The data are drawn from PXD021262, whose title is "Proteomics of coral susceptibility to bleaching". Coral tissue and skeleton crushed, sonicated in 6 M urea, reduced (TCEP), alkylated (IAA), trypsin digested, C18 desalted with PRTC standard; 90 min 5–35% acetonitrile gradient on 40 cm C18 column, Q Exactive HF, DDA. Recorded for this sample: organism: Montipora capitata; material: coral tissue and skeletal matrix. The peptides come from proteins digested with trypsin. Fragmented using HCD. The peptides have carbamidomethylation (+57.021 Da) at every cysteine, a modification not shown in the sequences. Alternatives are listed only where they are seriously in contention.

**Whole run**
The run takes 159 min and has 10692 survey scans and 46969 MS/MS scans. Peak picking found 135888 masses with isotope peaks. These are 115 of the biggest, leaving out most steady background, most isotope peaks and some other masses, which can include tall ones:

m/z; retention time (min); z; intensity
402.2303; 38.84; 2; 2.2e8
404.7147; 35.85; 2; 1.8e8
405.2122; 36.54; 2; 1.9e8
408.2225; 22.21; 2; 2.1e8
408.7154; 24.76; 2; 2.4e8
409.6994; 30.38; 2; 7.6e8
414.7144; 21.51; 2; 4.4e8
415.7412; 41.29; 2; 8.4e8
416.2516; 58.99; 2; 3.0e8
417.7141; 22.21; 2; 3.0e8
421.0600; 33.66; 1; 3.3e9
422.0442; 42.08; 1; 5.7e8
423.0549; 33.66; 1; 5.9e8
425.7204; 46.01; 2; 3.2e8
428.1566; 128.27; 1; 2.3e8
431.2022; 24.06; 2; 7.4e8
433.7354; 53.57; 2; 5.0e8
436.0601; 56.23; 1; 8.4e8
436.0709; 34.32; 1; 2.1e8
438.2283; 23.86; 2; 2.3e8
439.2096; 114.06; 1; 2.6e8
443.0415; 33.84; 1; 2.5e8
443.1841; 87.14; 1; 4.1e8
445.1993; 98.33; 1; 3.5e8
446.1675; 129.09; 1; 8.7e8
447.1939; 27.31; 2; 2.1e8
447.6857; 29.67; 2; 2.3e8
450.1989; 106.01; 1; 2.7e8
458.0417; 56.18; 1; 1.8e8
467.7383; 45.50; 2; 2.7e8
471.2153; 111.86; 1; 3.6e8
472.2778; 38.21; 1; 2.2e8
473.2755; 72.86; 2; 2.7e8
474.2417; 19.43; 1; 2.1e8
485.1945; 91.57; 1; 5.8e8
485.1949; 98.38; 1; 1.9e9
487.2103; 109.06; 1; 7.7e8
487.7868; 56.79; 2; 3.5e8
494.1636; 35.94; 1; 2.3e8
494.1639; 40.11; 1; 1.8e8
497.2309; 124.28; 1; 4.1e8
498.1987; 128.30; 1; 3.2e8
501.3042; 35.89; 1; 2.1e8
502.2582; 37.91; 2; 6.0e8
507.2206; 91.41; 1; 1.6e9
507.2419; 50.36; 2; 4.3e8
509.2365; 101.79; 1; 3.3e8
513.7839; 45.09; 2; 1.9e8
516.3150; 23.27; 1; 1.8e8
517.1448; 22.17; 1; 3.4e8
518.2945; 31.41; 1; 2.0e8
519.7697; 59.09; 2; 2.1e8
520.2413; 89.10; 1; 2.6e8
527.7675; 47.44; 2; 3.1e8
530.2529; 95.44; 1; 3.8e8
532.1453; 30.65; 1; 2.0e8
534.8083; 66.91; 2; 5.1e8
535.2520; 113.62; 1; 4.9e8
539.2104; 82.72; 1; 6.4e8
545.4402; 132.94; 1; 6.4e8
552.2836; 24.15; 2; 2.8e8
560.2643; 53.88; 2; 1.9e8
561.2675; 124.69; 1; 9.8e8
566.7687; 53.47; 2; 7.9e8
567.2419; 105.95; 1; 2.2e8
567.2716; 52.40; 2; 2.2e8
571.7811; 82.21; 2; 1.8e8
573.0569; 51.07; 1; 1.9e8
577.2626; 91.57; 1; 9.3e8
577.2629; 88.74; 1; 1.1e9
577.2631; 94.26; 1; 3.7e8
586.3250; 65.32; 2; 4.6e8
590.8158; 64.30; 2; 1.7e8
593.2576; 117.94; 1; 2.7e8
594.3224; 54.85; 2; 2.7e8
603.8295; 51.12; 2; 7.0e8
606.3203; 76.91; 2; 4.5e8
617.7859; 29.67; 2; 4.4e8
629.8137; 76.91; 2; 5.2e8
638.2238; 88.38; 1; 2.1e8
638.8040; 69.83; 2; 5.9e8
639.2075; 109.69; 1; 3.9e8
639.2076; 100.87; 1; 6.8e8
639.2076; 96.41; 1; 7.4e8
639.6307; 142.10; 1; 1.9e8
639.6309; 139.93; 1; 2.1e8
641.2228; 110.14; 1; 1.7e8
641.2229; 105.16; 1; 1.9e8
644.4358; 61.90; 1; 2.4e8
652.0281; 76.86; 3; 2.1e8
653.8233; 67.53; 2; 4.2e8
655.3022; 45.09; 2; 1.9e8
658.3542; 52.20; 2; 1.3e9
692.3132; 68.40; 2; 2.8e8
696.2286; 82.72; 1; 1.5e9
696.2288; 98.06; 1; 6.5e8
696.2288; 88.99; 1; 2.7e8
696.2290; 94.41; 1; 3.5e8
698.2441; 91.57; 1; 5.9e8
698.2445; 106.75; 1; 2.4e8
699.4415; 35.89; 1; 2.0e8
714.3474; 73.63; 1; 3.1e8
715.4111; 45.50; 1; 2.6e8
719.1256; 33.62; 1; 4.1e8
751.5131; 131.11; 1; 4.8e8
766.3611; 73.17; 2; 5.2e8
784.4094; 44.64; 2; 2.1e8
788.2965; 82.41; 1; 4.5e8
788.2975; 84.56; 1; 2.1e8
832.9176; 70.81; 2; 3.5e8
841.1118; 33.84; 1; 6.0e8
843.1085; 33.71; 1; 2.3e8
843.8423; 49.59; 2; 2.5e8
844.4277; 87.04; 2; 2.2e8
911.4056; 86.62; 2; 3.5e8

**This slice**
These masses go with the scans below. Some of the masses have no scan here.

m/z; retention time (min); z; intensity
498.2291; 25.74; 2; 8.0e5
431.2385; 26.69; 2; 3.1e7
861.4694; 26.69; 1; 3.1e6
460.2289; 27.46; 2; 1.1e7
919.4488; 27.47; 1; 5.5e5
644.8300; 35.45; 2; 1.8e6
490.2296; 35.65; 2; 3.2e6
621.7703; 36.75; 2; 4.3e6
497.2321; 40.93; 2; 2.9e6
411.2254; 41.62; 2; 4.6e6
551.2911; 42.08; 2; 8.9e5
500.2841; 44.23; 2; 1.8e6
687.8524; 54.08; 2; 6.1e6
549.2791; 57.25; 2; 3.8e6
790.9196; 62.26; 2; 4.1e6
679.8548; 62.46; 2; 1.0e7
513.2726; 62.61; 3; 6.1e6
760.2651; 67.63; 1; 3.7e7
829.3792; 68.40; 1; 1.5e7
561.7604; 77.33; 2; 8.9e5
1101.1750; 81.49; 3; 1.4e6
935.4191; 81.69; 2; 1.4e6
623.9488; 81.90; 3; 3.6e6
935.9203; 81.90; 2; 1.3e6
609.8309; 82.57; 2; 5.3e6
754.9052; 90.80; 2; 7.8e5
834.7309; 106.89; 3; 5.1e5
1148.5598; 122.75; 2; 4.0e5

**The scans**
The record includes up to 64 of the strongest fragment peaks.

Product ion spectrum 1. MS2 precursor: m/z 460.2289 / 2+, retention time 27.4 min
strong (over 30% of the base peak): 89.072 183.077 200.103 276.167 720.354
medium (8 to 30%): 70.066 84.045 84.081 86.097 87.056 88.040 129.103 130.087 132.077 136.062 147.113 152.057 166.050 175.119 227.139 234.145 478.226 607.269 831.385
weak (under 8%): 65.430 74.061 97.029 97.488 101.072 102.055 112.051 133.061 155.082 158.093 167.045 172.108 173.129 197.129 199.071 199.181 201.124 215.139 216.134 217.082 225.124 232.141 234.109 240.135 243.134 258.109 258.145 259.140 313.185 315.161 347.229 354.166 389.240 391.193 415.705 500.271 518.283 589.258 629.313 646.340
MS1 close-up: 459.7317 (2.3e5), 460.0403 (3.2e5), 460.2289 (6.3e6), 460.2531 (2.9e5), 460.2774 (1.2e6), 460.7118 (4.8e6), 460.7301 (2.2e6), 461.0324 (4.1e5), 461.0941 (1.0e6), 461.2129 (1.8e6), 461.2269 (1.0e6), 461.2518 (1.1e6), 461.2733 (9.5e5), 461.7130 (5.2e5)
What it could be:
1) AQLESDTR | 99%
Annotation:
m/z 175.119: y1
m/z 276.167: y2
m/z 391.193: y3
m/z 478.226: y4
m/z 607.269: y5
m/z 720.354: y6
m/z 200.103: b2
m/z 313.185: b3
m/z 158.093: y1-NH3
m/z 259.140: y2-NH3
m/z 589.258: y5-H2O
m/z 831.385: y7-NH3
m/z 415.705: y7-H2O++
m/z 183.077: b2-NH3
m/z 172.108: a2
m/z 199.071: internal ES-H2O
m/z 215.139: internal LE-CO
m/z 217.082: internal ES
m/z 225.124: internal LE-H2O
m/z 243.134: internal LE
m/z 74.061: imm. T
m/z 84.045: imm. E-H2O
m/z 86.097: imm. L/I
m/z 88.040: imm. D
m/z 101.072: imm. Q
m/z 102.055: imm. E

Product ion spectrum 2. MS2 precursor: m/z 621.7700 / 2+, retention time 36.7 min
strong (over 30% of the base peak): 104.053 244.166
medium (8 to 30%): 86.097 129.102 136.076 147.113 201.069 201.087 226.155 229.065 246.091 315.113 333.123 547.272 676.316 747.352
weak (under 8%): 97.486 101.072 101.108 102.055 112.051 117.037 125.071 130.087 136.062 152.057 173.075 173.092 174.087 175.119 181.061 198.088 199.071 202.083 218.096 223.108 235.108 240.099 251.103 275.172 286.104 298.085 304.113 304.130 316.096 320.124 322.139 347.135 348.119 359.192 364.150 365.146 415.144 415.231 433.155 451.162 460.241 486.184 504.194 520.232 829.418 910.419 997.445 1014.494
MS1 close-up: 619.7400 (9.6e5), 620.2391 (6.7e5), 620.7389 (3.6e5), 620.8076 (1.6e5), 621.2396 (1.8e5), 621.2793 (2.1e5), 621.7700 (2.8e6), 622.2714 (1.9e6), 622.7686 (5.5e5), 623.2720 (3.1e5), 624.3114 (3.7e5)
What it could be:
1) MNSYAESTDPK | 99%
Annotation:
m/z 147.113: y1
m/z 244.166: y2
m/z 359.192: y3
m/z 460.241: y4
m/z 547.272: y5
m/z 676.316: y6
m/z 747.352: y7
m/z 910.419: y8
m/z 997.445: y9
m/z 246.091: b2
m/z 333.123: b3
m/z 129.102: y1-H2O
m/z 130.087: y1-NH3
m/z 226.155: y2-H2O
m/z 229.065: b2-NH3
m/z 315.113: b3-H2O
m/z 316.096: b3-NH3
m/z 218.096: a2
m/z 173.092: internal AE-CO
m/z 174.087: internal NS-CO
m/z 201.087: internal AE
m/z 202.083: internal NS
m/z 223.108: internal SY-CO
m/z 235.108: internal YA
m/z 251.103: internal SY
m/z 286.104: internal STD-H2O
m/z 304.113: internal STD
m/z 304.130: internal SYA-H2O
m/z 322.139: internal SYA
m/z 347.135: internal NSY-H2O
m/z 364.150: internal YAE
m/z 365.146: internal NSY
m/z 433.155: internal ESTD
m/z 101.108: imm. K
m/z 102.055: imm. E
m/z 104.053: imm. M
m/z 136.076: imm. Y

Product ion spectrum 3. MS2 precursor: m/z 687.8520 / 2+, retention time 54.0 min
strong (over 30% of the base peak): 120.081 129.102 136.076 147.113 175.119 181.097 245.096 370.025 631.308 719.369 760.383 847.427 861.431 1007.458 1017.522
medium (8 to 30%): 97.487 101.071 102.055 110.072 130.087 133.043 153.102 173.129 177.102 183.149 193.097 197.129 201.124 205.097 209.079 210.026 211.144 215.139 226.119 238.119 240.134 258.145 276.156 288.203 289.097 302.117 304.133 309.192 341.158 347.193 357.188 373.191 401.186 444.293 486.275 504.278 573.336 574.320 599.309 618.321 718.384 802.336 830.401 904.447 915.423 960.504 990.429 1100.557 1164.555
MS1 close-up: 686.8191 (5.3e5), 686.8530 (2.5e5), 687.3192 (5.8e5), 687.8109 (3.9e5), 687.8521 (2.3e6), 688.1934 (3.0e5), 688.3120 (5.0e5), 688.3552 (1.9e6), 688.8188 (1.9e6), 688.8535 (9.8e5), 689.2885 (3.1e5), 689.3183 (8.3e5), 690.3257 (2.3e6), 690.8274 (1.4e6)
What it could be:
1) LPM[Oxidation]GVTGENLAEK | 99%
Annotation:
m/z 147.113: y1
m/z 276.156: y2
m/z 347.193: y3
m/z 574.320: y5
m/z 760.383: y7
m/z 861.431: y8
m/z 960.504: y9
m/z 1017.522: y10
m/z 1164.555: y11
m/z 631.308: y12++
m/z 211.144: b2
m/z 915.423: b9
m/z 129.102: y1-H2O
m/z 130.087: y1-NH3
m/z 258.145: y2-H2O
m/z 1100.557: y11-CH4SO
m/z 599.309: y12-CH4SO++
m/z 183.149: a2
m/z 302.117: internal PM[Oxidation]G
m/z 304.133: internal M[Oxidation]GV
m/z 401.186: internal PM[Oxidation]GV
m/z 102.055: imm. E

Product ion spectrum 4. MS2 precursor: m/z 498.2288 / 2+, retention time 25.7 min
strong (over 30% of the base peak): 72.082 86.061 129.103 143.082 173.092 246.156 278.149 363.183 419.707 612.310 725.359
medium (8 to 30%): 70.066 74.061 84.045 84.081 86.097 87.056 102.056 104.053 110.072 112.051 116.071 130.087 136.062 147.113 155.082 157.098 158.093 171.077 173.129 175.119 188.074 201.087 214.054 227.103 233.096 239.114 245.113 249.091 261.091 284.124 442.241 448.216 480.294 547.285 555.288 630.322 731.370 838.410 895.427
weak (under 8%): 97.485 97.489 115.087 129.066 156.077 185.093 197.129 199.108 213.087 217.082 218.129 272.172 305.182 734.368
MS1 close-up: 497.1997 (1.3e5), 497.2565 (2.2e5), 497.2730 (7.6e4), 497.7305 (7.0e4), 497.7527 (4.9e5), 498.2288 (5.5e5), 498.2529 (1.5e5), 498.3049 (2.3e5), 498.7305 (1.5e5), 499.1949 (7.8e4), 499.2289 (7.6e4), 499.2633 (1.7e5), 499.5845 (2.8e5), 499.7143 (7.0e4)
What it could be:
1) AETM[Oxidation]VSDAR | 99%
Annotation:
m/z 175.119: y1
m/z 246.156: y2
m/z 448.216: y4
m/z 547.285: y5
m/z 201.087: b2
m/z 158.093: y1-NH3
m/z 630.322: y6-CH4SO
m/z 731.370: y7-CH4SO
m/z 284.124: b3-H2O
m/z 173.092: a2
m/z 72.082: imm. V
m/z 74.061: imm. T
m/z 84.045: imm. E-H2O
m/z 102.056: imm. E
m/z 104.053: imm. M

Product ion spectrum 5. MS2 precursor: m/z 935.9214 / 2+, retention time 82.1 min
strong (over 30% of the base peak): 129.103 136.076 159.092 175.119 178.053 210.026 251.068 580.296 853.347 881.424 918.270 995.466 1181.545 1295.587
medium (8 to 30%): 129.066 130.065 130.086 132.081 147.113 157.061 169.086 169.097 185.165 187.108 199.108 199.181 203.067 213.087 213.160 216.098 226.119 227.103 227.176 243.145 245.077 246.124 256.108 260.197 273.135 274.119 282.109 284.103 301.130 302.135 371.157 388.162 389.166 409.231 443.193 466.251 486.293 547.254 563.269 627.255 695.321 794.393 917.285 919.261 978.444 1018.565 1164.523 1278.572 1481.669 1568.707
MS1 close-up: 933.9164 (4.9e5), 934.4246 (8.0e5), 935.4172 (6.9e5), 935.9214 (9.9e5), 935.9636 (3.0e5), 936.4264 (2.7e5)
What it could be:
1) SDVSWNWNSVDNGPHR picked at isotope +1 | 99%
Annotation:
m/z 175.119: y1
m/z 409.231: y3
m/z 466.251: y4
m/z 580.296: y5
m/z 695.321: y6
m/z 794.393: y7
m/z 881.424: y8
m/z 995.466: y9
m/z 1181.545: y10
m/z 1295.587: y11
m/z 1481.669: y12
m/z 1568.707: y13
m/z 203.067: b2
m/z 302.135: b3
m/z 389.166: b4
m/z 563.269: y5-NH3
m/z 978.444: y9-NH3
m/z 1164.523: y10-NH3
m/z 1278.572: y11-NH3
m/z 371.157: b4-H2O
m/z 169.097: internal VS-H2O
m/z 187.108: internal VS
m/z 246.124: internal SW-CO
m/z 256.108: internal SW-H2O
m/z 273.135: internal WN-CO
m/z 274.119: internal SW
m/z 301.130: internal WN
m/z 388.162: internal SWN
m/z 159.092: imm. W

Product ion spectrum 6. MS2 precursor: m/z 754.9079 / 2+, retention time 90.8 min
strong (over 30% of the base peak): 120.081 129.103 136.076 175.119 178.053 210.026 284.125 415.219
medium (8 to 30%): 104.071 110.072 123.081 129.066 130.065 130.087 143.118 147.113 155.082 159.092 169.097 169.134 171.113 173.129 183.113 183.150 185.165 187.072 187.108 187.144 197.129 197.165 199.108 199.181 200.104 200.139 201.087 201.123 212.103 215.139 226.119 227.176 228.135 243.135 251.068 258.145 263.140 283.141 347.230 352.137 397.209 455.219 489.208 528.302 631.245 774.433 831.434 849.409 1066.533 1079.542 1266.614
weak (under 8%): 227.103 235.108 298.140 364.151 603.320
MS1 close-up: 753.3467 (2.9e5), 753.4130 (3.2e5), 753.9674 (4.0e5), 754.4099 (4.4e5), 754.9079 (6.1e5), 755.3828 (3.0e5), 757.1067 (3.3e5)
What it could be: unknown

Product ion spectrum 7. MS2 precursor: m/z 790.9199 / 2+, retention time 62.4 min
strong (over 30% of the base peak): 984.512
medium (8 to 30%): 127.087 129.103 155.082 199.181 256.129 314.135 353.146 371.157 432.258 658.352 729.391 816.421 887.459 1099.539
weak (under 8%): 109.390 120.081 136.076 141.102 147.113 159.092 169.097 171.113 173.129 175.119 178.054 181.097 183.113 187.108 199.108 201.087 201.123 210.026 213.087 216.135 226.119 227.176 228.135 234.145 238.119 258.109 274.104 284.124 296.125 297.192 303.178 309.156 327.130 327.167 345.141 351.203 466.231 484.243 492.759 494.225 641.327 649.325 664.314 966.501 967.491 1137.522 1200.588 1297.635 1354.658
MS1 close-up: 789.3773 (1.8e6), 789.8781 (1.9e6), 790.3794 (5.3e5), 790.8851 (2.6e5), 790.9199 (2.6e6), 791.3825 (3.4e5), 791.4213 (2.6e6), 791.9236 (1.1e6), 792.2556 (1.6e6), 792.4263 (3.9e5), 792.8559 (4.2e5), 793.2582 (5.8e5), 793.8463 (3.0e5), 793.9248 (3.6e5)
What it could be:
1) LLGPTDPASAPEGSLR | 99%
Annotation:
m/z 175.119: y1
m/z 432.258: y4
m/z 658.352: y6
m/z 729.391: y7
m/z 816.421: y8
m/z 887.459: y9
m/z 984.512: y10
m/z 492.759: y10++
m/z 1099.539: y11
m/z 1200.588: y12
m/z 1297.635: y13
m/z 649.325: y13++
m/z 1354.658: y14
m/z 227.176: b2
m/z 641.327: y6-NH3
m/z 966.501: y10-H2O
m/z 967.491: y10-NH3
m/z 484.243: y10-NH3++
m/z 199.181: a2
m/z 127.087: internal GP-CO
m/z 141.102: internal PA-CO
m/z 155.082: internal GP
m/z 169.097: internal PA
m/z 171.113: internal LG
m/z 173.129: internal SL-CO
m/z 181.097: internal PT-H2O
m/z 183.113: internal SL-H2O
m/z 199.108: internal PT
m/z 201.123: internal SL
m/z 213.087: internal DP
m/z 238.119: internal GPT-H2O
m/z 256.129: internal GPT
m/z 274.104: internal EGS
m/z 284.124: internal DPA
m/z 296.125: internal PTD-H2O
m/z 314.135: internal PTD
m/z 327.167: internal PASA
m/z 371.157: internal GPTD

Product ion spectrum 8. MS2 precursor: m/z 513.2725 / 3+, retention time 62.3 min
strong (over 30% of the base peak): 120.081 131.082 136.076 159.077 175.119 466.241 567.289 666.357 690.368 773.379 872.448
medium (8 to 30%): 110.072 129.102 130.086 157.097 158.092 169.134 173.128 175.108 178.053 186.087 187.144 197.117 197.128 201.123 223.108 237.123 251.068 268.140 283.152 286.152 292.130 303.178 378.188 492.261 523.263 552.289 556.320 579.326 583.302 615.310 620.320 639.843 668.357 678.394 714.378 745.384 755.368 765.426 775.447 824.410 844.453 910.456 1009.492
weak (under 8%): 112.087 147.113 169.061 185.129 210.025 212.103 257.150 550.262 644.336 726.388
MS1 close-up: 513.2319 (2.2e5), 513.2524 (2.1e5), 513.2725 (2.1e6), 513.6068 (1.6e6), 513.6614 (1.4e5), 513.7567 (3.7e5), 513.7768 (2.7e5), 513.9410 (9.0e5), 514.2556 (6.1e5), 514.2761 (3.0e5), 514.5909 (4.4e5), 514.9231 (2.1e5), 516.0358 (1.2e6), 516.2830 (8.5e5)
What it could be: unidentified

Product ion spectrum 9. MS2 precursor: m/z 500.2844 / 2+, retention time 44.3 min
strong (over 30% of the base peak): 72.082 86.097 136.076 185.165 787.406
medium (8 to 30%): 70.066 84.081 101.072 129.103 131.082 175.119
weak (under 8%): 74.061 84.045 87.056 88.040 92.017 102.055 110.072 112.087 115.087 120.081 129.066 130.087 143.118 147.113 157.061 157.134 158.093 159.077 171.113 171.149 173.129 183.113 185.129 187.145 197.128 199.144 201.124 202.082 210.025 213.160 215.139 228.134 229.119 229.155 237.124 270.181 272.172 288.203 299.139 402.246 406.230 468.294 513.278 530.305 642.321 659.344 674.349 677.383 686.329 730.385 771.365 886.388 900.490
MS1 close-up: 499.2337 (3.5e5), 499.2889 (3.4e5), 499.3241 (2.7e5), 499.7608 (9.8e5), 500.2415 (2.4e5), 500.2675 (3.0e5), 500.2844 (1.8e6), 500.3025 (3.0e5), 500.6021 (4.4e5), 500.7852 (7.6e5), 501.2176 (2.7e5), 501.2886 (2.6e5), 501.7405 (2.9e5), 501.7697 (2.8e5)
What it could be:
1) VIGAEQGGLR | 99%
Annotation:
m/z 175.119: y1
m/z 288.203: y2
m/z 402.246: y4
m/z 530.305: y5
m/z 659.344: y6
m/z 730.385: y7
m/z 787.406: y8
m/z 900.490: y9
m/z 213.160: b2
m/z 270.181: b3
m/z 158.093: y1-NH3
m/z 513.278: y5-NH3
m/z 642.321: y6-NH3
m/z 185.165: a2
m/z 129.066: internal GA
m/z 143.118: internal IG-CO
m/z 171.113: internal IG
m/z 228.134: internal GGL
m/z 72.082: imm. V
m/z 84.045: imm. E-H2O
m/z 86.097: imm. L/I
m/z 101.072: imm. Q
m/z 102.055: imm. E
m/z 112.087: imm. R-NH3

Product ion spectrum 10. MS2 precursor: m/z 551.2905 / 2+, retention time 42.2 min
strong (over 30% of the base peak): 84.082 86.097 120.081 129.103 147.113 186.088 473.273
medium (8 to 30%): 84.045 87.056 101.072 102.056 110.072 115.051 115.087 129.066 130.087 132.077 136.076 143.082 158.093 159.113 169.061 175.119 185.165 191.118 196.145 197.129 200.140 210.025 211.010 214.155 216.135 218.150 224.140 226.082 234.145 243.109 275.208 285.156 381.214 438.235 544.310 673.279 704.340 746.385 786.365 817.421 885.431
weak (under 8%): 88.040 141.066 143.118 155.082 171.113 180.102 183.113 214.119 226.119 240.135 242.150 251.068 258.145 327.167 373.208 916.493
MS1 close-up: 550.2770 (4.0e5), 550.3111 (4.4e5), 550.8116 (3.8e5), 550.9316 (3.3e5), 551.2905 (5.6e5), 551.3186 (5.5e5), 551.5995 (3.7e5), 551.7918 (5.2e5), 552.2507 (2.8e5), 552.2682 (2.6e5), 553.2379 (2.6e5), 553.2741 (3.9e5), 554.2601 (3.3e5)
What it could be:
1) GQVICAPGATK | 98%
Annotation:
m/z 147.113: y1
m/z 473.273: y5
m/z 544.310: y6
m/z 704.340: y7
m/z 817.421: y8
m/z 916.493: y9
m/z 186.088: b2
m/z 285.156: b3
m/z 129.103: y1-H2O
m/z 130.087: y1-NH3
m/z 169.061: b2-NH3
m/z 381.214: b4-NH3
m/z 158.093: a2
m/z 226.119: internal APG
m/z 327.167: internal PGAT
m/z 84.045: imm. Q-NH3
m/z 84.082: imm. K-NH3
m/z 86.097: imm. L/I
m/z 101.072: imm. Q

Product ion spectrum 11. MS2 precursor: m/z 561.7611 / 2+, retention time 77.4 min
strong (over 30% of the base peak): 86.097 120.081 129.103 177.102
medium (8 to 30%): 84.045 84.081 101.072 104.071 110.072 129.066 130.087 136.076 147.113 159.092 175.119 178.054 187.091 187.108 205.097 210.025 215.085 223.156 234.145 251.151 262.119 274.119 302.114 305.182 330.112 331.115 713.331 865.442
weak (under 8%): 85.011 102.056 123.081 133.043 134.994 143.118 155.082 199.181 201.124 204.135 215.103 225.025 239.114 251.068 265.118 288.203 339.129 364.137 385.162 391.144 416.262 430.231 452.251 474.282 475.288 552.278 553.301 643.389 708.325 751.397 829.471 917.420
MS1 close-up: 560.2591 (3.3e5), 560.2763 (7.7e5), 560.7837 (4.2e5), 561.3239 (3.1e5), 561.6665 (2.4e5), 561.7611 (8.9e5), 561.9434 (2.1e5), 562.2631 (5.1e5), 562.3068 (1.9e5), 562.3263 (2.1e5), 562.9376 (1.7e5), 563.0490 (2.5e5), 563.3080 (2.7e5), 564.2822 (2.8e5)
What it could be:
1) GFGFCTFASK picked at isotope +1 | 99%
Annotation:
m/z 147.113: y1
m/z 234.145: y2
m/z 305.182: y3
m/z 452.251: y4
m/z 553.301: y5
m/z 713.331: y6
m/z 917.420: y8
m/z 205.097: b2
m/z 262.119: b3
m/z 129.103: y1-H2O
m/z 130.087: y1-NH3
m/z 177.102: a2
m/z 84.081: imm. K-NH3
m/z 120.081: imm. F
m/z 133.043: imm. C(cam)

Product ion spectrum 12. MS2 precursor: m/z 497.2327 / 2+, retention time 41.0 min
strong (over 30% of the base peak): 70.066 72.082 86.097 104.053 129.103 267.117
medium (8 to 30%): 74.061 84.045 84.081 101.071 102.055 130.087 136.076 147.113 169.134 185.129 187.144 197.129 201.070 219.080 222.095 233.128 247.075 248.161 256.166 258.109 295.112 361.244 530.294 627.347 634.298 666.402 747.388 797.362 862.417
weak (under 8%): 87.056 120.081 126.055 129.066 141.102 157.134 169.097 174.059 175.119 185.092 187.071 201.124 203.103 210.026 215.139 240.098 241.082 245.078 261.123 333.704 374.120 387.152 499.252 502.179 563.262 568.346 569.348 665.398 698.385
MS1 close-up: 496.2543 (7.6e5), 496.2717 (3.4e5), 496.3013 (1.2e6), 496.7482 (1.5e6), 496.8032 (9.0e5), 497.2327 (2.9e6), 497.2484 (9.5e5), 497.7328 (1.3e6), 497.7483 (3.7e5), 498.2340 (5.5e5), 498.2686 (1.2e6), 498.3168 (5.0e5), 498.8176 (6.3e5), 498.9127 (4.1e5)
What it could be:
1) MDEEQLTK | 98%
Annotation:
m/z 147.113: y1
m/z 248.161: y2
m/z 361.244: y3
m/z 747.388: y6
m/z 862.417: y7
m/z 247.075: b2
m/z 129.103: y1-H2O
m/z 130.087: y1-NH3
m/z 219.080: a2
m/z 374.120: internal DEE
m/z 387.152: internal EEQ
m/z 502.179: internal DEEQ
m/z 74.061: imm. T
m/z 84.045: imm. E-H2O
m/z 84.081: imm. K-NH3
m/z 86.097: imm. L/I
m/z 101.071: imm. Q
m/z 102.055: imm. E
m/z 104.053: imm. M

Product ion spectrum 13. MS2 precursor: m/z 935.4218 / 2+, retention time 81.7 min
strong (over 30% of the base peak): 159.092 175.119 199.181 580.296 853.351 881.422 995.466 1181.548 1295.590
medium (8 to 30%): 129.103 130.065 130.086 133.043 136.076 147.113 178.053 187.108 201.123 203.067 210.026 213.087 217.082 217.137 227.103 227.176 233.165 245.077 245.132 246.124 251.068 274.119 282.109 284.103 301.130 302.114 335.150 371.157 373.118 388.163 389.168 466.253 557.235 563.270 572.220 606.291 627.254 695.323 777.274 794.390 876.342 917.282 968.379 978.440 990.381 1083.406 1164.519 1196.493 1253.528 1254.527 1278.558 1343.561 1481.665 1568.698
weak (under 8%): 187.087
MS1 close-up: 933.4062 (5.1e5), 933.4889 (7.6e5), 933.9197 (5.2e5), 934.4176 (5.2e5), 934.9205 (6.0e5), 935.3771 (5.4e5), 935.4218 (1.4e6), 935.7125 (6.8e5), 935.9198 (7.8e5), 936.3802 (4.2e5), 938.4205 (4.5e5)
What it could be:
1) SDVSWNWNSVDNGPHR | 99%
Annotation:
m/z 175.119: y1
m/z 466.253: y4
m/z 580.296: y5
m/z 695.323: y6
m/z 794.390: y7
m/z 881.422: y8
m/z 995.466: y9
m/z 1181.548: y10
m/z 1295.590: y11
m/z 1481.665: y12
m/z 1568.698: y13
m/z 203.067: b2
m/z 389.168: b4
m/z 563.270: y5-NH3
m/z 978.440: y9-NH3
m/z 1164.519: y10-NH3
m/z 1278.558: y11-NH3
m/z 371.157: b4-H2O
m/z 557.235: b5-H2O
m/z 187.108: internal VS
m/z 246.124: internal SW-CO
m/z 274.119: internal SW
m/z 301.130: internal WN
m/z 388.163: internal SWN
m/z 159.092: imm. W

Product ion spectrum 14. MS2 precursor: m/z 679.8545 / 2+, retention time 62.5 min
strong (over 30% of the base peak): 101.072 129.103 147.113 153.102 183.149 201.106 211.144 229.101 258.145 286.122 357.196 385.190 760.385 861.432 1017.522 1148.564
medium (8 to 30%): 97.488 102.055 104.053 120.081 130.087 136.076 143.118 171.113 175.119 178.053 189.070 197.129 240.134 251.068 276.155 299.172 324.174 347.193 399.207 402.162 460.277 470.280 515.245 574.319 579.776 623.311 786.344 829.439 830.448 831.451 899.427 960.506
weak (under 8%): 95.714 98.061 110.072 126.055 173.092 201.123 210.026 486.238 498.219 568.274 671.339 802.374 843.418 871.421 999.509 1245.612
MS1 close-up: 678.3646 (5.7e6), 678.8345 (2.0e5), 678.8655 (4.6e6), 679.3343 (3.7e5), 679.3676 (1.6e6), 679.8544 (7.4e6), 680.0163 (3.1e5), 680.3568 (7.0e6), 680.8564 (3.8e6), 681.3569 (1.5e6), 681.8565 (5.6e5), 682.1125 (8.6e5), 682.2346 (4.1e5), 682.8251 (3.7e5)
Relative to scan 3, this peptide measures about 15.99 Da lighter. Shared peaks include scan 3's y1, y2, y3, y5, y7, y8, y9 and y10. Shifted by that mass, divided by the ion's charge: scan 3's b9 to 899.427, y11 to 1148.564, y12++ to 623.311.
What it could be:
1) LPMGVTGENLAEK | 99%
Annotation:
m/z 147.113: y1
m/z 276.155: y2
m/z 347.193: y3
m/z 460.277: y4
m/z 574.319: y5
m/z 760.385: y7
m/z 861.432: y8
m/z 960.506: y9
m/z 1017.522: y10
m/z 1148.564: y11
m/z 1245.612: y12
m/z 623.311: y12++
m/z 211.144: b2
m/z 399.207: b4
m/z 899.427: b9
m/z 129.103: y1-H2O
m/z 130.087: y1-NH3
m/z 258.145: y2-H2O
m/z 843.418: y8-H2O
m/z 999.509: y10-H2O
m/z 324.174: b3-H2O
m/z 183.149: a2
m/z 671.339: precursor-NH3++
m/z 189.070: internal MG
m/z 201.106: internal PM-CO
m/z 201.123: internal VT
m/z 229.101: internal PM
m/z 286.122: internal PMG
m/z 299.172: internal NLA
m/z 385.190: internal PMGV
m/z 402.162: internal TGEN
m/z 486.238: internal PMGVT
m/z 102.055: imm. E
m/z 104.053: imm. M

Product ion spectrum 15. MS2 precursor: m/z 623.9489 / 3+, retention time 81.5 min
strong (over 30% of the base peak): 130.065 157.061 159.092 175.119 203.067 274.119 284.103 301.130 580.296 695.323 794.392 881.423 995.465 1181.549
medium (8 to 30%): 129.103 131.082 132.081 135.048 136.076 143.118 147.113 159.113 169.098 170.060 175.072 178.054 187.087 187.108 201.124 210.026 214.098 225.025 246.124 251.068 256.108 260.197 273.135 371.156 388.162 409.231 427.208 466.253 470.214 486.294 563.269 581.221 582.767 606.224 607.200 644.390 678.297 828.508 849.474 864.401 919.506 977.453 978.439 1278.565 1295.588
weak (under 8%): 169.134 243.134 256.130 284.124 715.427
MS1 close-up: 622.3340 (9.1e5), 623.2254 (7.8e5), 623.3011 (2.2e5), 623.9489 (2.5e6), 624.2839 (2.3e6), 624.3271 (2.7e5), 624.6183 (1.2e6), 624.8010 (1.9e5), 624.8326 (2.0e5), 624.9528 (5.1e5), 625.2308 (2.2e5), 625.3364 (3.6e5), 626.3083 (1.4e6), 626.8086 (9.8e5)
The same neutral mass as scan 13, at another charge and at about the same time. Shared peaks include scan 13's y4, y5, y6, y7, y8, y9, y10 and y11.
What it could be:
1) SDVSWNWNSVDNGPHR | 99%
Annotation:
m/z 175.119: y1
m/z 409.231: y3
m/z 466.253: y4
m/z 580.296: y5
m/z 695.323: y6
m/z 794.392: y7
m/z 881.423: y8
m/z 995.465: y9
m/z 1181.549: y10
m/z 1295.588: y11
m/z 203.067: b2
m/z 563.269: y5-NH3
m/z 678.297: y6-NH3
m/z 864.401: y8-NH3
m/z 977.453: y9-H2O
m/z 978.439: y9-NH3
m/z 582.767: y10-NH3++
m/z 1278.565: y11-NH3
m/z 284.124: b3-H2O
m/z 371.156: b4-H2O
m/z 175.072: a2
m/z 159.113: internal VS-CO
m/z 169.098: internal VS-H2O
m/z 187.108: internal VS
m/z 246.124: internal SW-CO
m/z 256.108: internal SW-H2O
m/z 273.135: internal WN-CO
m/z 274.119: internal SW
m/z 301.130: internal WN
m/z 388.162: internal SWN
m/z 159.092: imm. W

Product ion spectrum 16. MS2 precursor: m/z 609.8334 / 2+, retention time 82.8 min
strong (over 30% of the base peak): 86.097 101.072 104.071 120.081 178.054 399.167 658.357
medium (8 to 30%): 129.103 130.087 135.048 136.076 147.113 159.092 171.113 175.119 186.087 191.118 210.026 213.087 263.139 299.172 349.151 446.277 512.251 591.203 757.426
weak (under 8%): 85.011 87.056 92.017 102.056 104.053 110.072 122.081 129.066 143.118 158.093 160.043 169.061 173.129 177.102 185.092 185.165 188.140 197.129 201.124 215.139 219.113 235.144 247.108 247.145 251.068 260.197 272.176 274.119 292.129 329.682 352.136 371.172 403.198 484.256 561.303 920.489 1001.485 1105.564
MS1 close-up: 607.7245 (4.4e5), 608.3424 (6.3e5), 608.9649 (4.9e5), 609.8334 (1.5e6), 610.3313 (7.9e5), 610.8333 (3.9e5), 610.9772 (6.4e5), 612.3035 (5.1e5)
What it could be:
1) IGQYVPDWIK | 99%
Annotation:
m/z 147.113: y1
m/z 260.197: y2
m/z 446.277: y3
m/z 329.682: y5++
m/z 757.426: y6
m/z 920.489: y7
m/z 1105.564: y9
m/z 171.113: b2
m/z 299.172: b3
m/z 561.303: b5
m/z 658.357: b6
m/z 129.103: y1-H2O
m/z 130.087: y1-NH3
m/z 143.118: a2
m/z 349.151: internal GQY
m/z 399.167: internal PDW
m/z 512.251: internal PDWI
m/z 86.097: imm. L/I
m/z 101.072: imm. Q
m/z 136.076: imm. Y
m/z 159.092: imm. W

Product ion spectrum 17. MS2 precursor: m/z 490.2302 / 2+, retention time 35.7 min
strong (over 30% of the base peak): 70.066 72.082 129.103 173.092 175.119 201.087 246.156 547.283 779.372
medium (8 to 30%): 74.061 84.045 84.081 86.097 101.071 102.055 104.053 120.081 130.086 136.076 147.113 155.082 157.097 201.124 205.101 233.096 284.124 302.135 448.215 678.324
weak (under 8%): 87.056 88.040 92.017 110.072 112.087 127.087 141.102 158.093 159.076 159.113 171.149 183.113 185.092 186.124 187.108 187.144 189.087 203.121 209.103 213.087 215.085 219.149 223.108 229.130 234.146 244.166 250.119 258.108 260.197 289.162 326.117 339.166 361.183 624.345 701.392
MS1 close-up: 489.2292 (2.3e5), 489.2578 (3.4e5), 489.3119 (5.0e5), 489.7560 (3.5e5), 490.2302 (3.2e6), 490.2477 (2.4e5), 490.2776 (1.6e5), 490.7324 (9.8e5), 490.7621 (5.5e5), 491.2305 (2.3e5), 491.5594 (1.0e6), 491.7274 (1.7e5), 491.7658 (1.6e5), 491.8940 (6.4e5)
Relative to scan 4, this peptide measures about 16.00 Da lighter. The peaks in common include that scan's b2, y1, y2, y4 and y5.
What it could be:
1) AETMVSDAR | 99%
Annotation:
m/z 175.119: y1
m/z 246.156: y2
m/z 361.183: y3
m/z 448.215: y4
m/z 547.283: y5
m/z 678.324: y6
m/z 779.372: y7
m/z 201.087: b2
m/z 302.135: b3
m/z 158.093: y1-NH3
m/z 229.130: y2-NH3
m/z 284.124: b3-H2O
m/z 173.092: a2
m/z 159.113: internal VS-CO
m/z 187.108: internal VS
m/z 205.101: internal TM-CO
m/z 215.085: internal TM-H2O
m/z 233.096: internal TM
m/z 72.082: imm. V
m/z 74.061: imm. T
m/z 84.045: imm. E-H2O
m/z 88.040: imm. D
m/z 102.055: imm. E
m/z 104.053: imm. M
m/z 112.087: imm. R-NH3

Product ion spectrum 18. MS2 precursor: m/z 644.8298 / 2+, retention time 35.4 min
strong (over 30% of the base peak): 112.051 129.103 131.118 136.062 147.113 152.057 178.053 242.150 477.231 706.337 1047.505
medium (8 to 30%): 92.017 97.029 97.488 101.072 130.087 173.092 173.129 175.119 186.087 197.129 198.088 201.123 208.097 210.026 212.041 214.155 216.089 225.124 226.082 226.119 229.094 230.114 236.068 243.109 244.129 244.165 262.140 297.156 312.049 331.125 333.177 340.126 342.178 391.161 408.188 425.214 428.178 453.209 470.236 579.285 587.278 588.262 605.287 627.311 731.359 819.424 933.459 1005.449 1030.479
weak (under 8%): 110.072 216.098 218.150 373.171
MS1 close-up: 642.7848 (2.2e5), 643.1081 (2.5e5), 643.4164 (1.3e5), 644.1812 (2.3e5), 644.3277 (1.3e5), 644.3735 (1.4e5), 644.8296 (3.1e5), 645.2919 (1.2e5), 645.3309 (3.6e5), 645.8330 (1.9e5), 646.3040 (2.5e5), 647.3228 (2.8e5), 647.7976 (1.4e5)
What it could be:
1) LQNNLTQSQDK | 99%
Annotation:
m/z 147.113: y1
m/z 262.140: y2
m/z 477.231: y4
m/z 605.287: y5
m/z 706.337: y6
m/z 819.424: y7
m/z 933.459: y8
m/z 1047.505: y9
m/z 242.150: b2
m/z 470.236: b4
m/z 129.103: y1-H2O
m/z 130.087: y1-NH3
m/z 244.129: y2-H2O
m/z 373.171: y3-NH3
m/z 587.278: y5-H2O
m/z 588.262: y5-NH3
m/z 1030.479: y9-NH3
m/z 579.285: y10-H2O++
m/z 225.124: b2-NH3
m/z 453.209: b4-NH3
m/z 214.155: a2
m/z 331.125: internal SQD
m/z 342.178: internal NNL
m/z 101.072: imm. Q

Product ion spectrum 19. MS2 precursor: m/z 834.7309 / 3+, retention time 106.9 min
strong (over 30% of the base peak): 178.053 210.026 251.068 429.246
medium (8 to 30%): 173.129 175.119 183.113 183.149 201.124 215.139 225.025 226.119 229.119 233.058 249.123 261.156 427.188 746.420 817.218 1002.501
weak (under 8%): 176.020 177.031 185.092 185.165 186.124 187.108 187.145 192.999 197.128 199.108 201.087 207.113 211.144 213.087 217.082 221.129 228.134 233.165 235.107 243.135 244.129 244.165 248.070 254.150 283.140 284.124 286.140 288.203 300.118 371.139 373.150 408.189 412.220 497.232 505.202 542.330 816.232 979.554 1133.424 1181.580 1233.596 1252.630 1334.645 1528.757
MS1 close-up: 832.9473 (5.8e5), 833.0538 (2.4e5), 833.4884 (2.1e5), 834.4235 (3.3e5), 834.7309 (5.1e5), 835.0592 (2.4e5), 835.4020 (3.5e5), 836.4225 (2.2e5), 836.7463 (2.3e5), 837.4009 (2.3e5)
What it could be: no confident match

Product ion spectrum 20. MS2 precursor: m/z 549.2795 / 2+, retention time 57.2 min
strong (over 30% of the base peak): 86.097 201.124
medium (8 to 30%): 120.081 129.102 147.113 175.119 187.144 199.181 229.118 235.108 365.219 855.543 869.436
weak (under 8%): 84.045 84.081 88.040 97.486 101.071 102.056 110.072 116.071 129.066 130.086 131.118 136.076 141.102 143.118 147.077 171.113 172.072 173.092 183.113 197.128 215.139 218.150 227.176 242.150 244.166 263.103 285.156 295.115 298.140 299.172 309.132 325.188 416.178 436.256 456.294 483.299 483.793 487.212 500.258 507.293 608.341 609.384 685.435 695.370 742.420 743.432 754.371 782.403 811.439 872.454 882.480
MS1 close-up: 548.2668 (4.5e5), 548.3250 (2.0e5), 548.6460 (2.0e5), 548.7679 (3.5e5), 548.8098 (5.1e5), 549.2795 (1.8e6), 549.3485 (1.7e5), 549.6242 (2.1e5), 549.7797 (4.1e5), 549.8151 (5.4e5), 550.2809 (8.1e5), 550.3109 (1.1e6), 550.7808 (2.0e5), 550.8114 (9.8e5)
What it could be:
1) DLSSSTAAFAK | 99%
Annotation:
m/z 147.113: y1
m/z 218.150: y2
m/z 365.219: y3
m/z 436.256: y4
m/z 507.293: y5
m/z 608.341: y6
m/z 695.370: y7
m/z 782.403: y8
m/z 869.436: y9
m/z 229.118: b2
m/z 129.102: y1-H2O
m/z 130.086: y1-NH3
m/z 298.140: b3-H2O
m/z 88.040: a1
m/z 201.124: a2
m/z 173.092: internal TA
m/z 84.081: imm. K-NH3
m/z 86.097: imm. L/I
m/z 120.081: imm. F

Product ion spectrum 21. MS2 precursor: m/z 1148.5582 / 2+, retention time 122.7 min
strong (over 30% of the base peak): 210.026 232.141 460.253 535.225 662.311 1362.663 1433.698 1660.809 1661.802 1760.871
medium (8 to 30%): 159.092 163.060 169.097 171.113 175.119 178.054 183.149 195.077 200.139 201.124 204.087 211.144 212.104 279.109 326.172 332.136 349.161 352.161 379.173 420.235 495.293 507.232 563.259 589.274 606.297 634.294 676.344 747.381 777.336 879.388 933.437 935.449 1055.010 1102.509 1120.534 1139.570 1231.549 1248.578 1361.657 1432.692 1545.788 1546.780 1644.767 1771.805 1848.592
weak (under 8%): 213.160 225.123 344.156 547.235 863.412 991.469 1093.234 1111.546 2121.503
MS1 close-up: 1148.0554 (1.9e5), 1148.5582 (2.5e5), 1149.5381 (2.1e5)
What it could be: no confident match

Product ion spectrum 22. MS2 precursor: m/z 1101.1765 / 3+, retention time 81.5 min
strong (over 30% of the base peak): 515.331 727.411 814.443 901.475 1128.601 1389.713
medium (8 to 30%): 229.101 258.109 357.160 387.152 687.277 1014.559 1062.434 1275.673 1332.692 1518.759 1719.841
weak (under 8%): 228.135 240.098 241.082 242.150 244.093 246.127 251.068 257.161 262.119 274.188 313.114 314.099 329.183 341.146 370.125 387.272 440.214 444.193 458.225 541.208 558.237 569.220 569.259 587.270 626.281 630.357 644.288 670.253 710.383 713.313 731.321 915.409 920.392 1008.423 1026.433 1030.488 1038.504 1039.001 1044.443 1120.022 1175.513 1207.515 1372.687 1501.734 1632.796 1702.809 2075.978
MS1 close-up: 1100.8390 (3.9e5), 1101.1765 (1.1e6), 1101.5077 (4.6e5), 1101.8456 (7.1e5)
What it could be:
1) SLQEEGSVTEYPMQSNEGGFNISSPDGALVR picked at isotope +3 | 85%
2) SLQEEGSVTEYPMQ[Deamidated]SNEGGFNISSPDGALVR picked at isotope +2 | 5%
Deamidation and a 13C precursor both add about 1 Da.
Annotation, assuming the first:
m/z 274.188: y2
m/z 387.272: y3
m/z 515.331: y5
m/z 630.357: y6
m/z 727.411: y7
m/z 814.443: y8
m/z 901.475: y9
m/z 1014.559: y10
m/z 1128.601: y11
m/z 1275.673: y12
m/z 1332.692: y13
m/z 1389.713: y14
m/z 1518.759: y15
m/z 1632.796: y16
m/z 1719.841: y17
m/z 2075.978: y20
m/z 1038.504: y20++
m/z 1120.022: y21++
m/z 329.183: b3
m/z 458.225: b4
m/z 587.270: b5
m/z 644.288: b6
m/z 731.321: b7
m/z 257.161: y2-NH3
m/z 710.383: y7-NH3
m/z 1372.687: y14-NH3
m/z 1501.734: y15-NH3
m/z 1702.809: y17-NH3
m/z 440.214: b4-H2O
m/z 569.259: b5-H2O
m/z 626.281: b6-H2O
m/z 713.313: b7-H2O
m/z 228.135: internal NI
m/z 229.101: internal PM
m/z 240.098: internal QE-H2O
m/z 242.150: internal LQ
m/z 244.093: internal NE
m/z 258.109: internal QE
m/z 262.119: internal FN
m/z 341.146: internal PDGA
m/z 357.160: internal PMQ
m/z 387.152: internal QEE
m/z 444.193: internal PMQS
m/z 558.237: internal PMQSN
m/z 687.277: internal PMQSNE
m/z 1039.001: y20++ isotope

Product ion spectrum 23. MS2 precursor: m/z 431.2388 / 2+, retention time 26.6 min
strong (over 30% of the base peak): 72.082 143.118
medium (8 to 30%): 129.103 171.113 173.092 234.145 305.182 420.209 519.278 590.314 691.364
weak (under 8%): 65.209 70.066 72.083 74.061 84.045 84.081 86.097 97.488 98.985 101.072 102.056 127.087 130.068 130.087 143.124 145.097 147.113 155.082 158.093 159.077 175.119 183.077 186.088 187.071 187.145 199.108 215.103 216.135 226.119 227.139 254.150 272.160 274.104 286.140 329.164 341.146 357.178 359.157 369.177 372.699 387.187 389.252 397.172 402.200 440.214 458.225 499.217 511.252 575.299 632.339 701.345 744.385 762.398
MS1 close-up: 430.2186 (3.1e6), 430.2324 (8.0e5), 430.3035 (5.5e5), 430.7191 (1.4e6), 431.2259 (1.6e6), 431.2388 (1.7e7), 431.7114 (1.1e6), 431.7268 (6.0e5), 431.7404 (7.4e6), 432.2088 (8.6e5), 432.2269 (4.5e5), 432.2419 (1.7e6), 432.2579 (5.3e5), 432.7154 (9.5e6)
What it could be:
1) VATAVDASK | 99%
Annotation:
m/z 147.113: y1
m/z 234.145: y2
m/z 305.182: y3
m/z 420.209: y4
m/z 519.278: y5
m/z 590.314: y6
m/z 691.364: y7
m/z 762.398: y8
m/z 171.113: b2
m/z 272.160: b3
m/z 129.103: y1-H2O
m/z 130.087: y1-NH3
m/z 216.135: y2-H2O
m/z 402.200: y4-H2O
m/z 744.385: y8-H2O
m/z 372.699: y8-H2O++
m/z 254.150: b3-H2O
m/z 143.118: a2
m/z 145.097: internal AT-CO
m/z 155.082: internal AT-H2O
m/z 159.077: internal AS
m/z 173.092: internal AT
m/z 187.071: internal DA
m/z 215.103: internal VD
m/z 274.104: internal DAS
m/z 286.140: internal AVD
m/z 357.178: internal AVDA
m/z 387.187: internal TAVD
m/z 72.082: imm. V
m/z 74.061: imm. T
m/z 84.081: imm. K-NH3

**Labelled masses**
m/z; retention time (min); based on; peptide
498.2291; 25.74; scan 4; AETM[Oxidation]VSDAR
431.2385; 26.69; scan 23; VATAVDASK
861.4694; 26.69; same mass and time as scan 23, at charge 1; VATAVDASK
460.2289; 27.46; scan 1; AQLESDTR
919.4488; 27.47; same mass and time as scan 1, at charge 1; AQLESDTR
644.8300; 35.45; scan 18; LQNNLTQSQDK
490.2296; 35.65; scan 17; AETMVSDAR
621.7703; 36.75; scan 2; MNSYAESTDPK
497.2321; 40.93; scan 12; MDEEQLTK
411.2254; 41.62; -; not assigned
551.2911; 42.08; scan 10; GQVICAPGATK
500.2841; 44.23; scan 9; VIGAEQGGLR
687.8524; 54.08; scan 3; LPM[Oxidation]GVTGENLAEK
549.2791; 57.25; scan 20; DLSSSTAAFAK
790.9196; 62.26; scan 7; LLGPTDPASAPEGSLR
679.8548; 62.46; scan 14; LPMGVTGENLAEK
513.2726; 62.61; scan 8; not assigned
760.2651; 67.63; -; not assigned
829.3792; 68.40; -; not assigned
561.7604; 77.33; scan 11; GFGFCTFASK picked at isotope +1
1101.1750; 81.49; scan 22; SLQEEGSVTEYPMQSNEGGFNISSPDGALVR picked at isotope +3
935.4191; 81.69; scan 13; SDVSWNWNSVDNGPHR
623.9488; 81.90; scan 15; SDVSWNWNSVDNGPHR
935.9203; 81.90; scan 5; SDVSWNWNSVDNGPHR picked at isotope +1
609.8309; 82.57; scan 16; IGQYVPDWIK
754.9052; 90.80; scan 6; not assigned
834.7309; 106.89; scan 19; not assigned
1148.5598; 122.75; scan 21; not assigned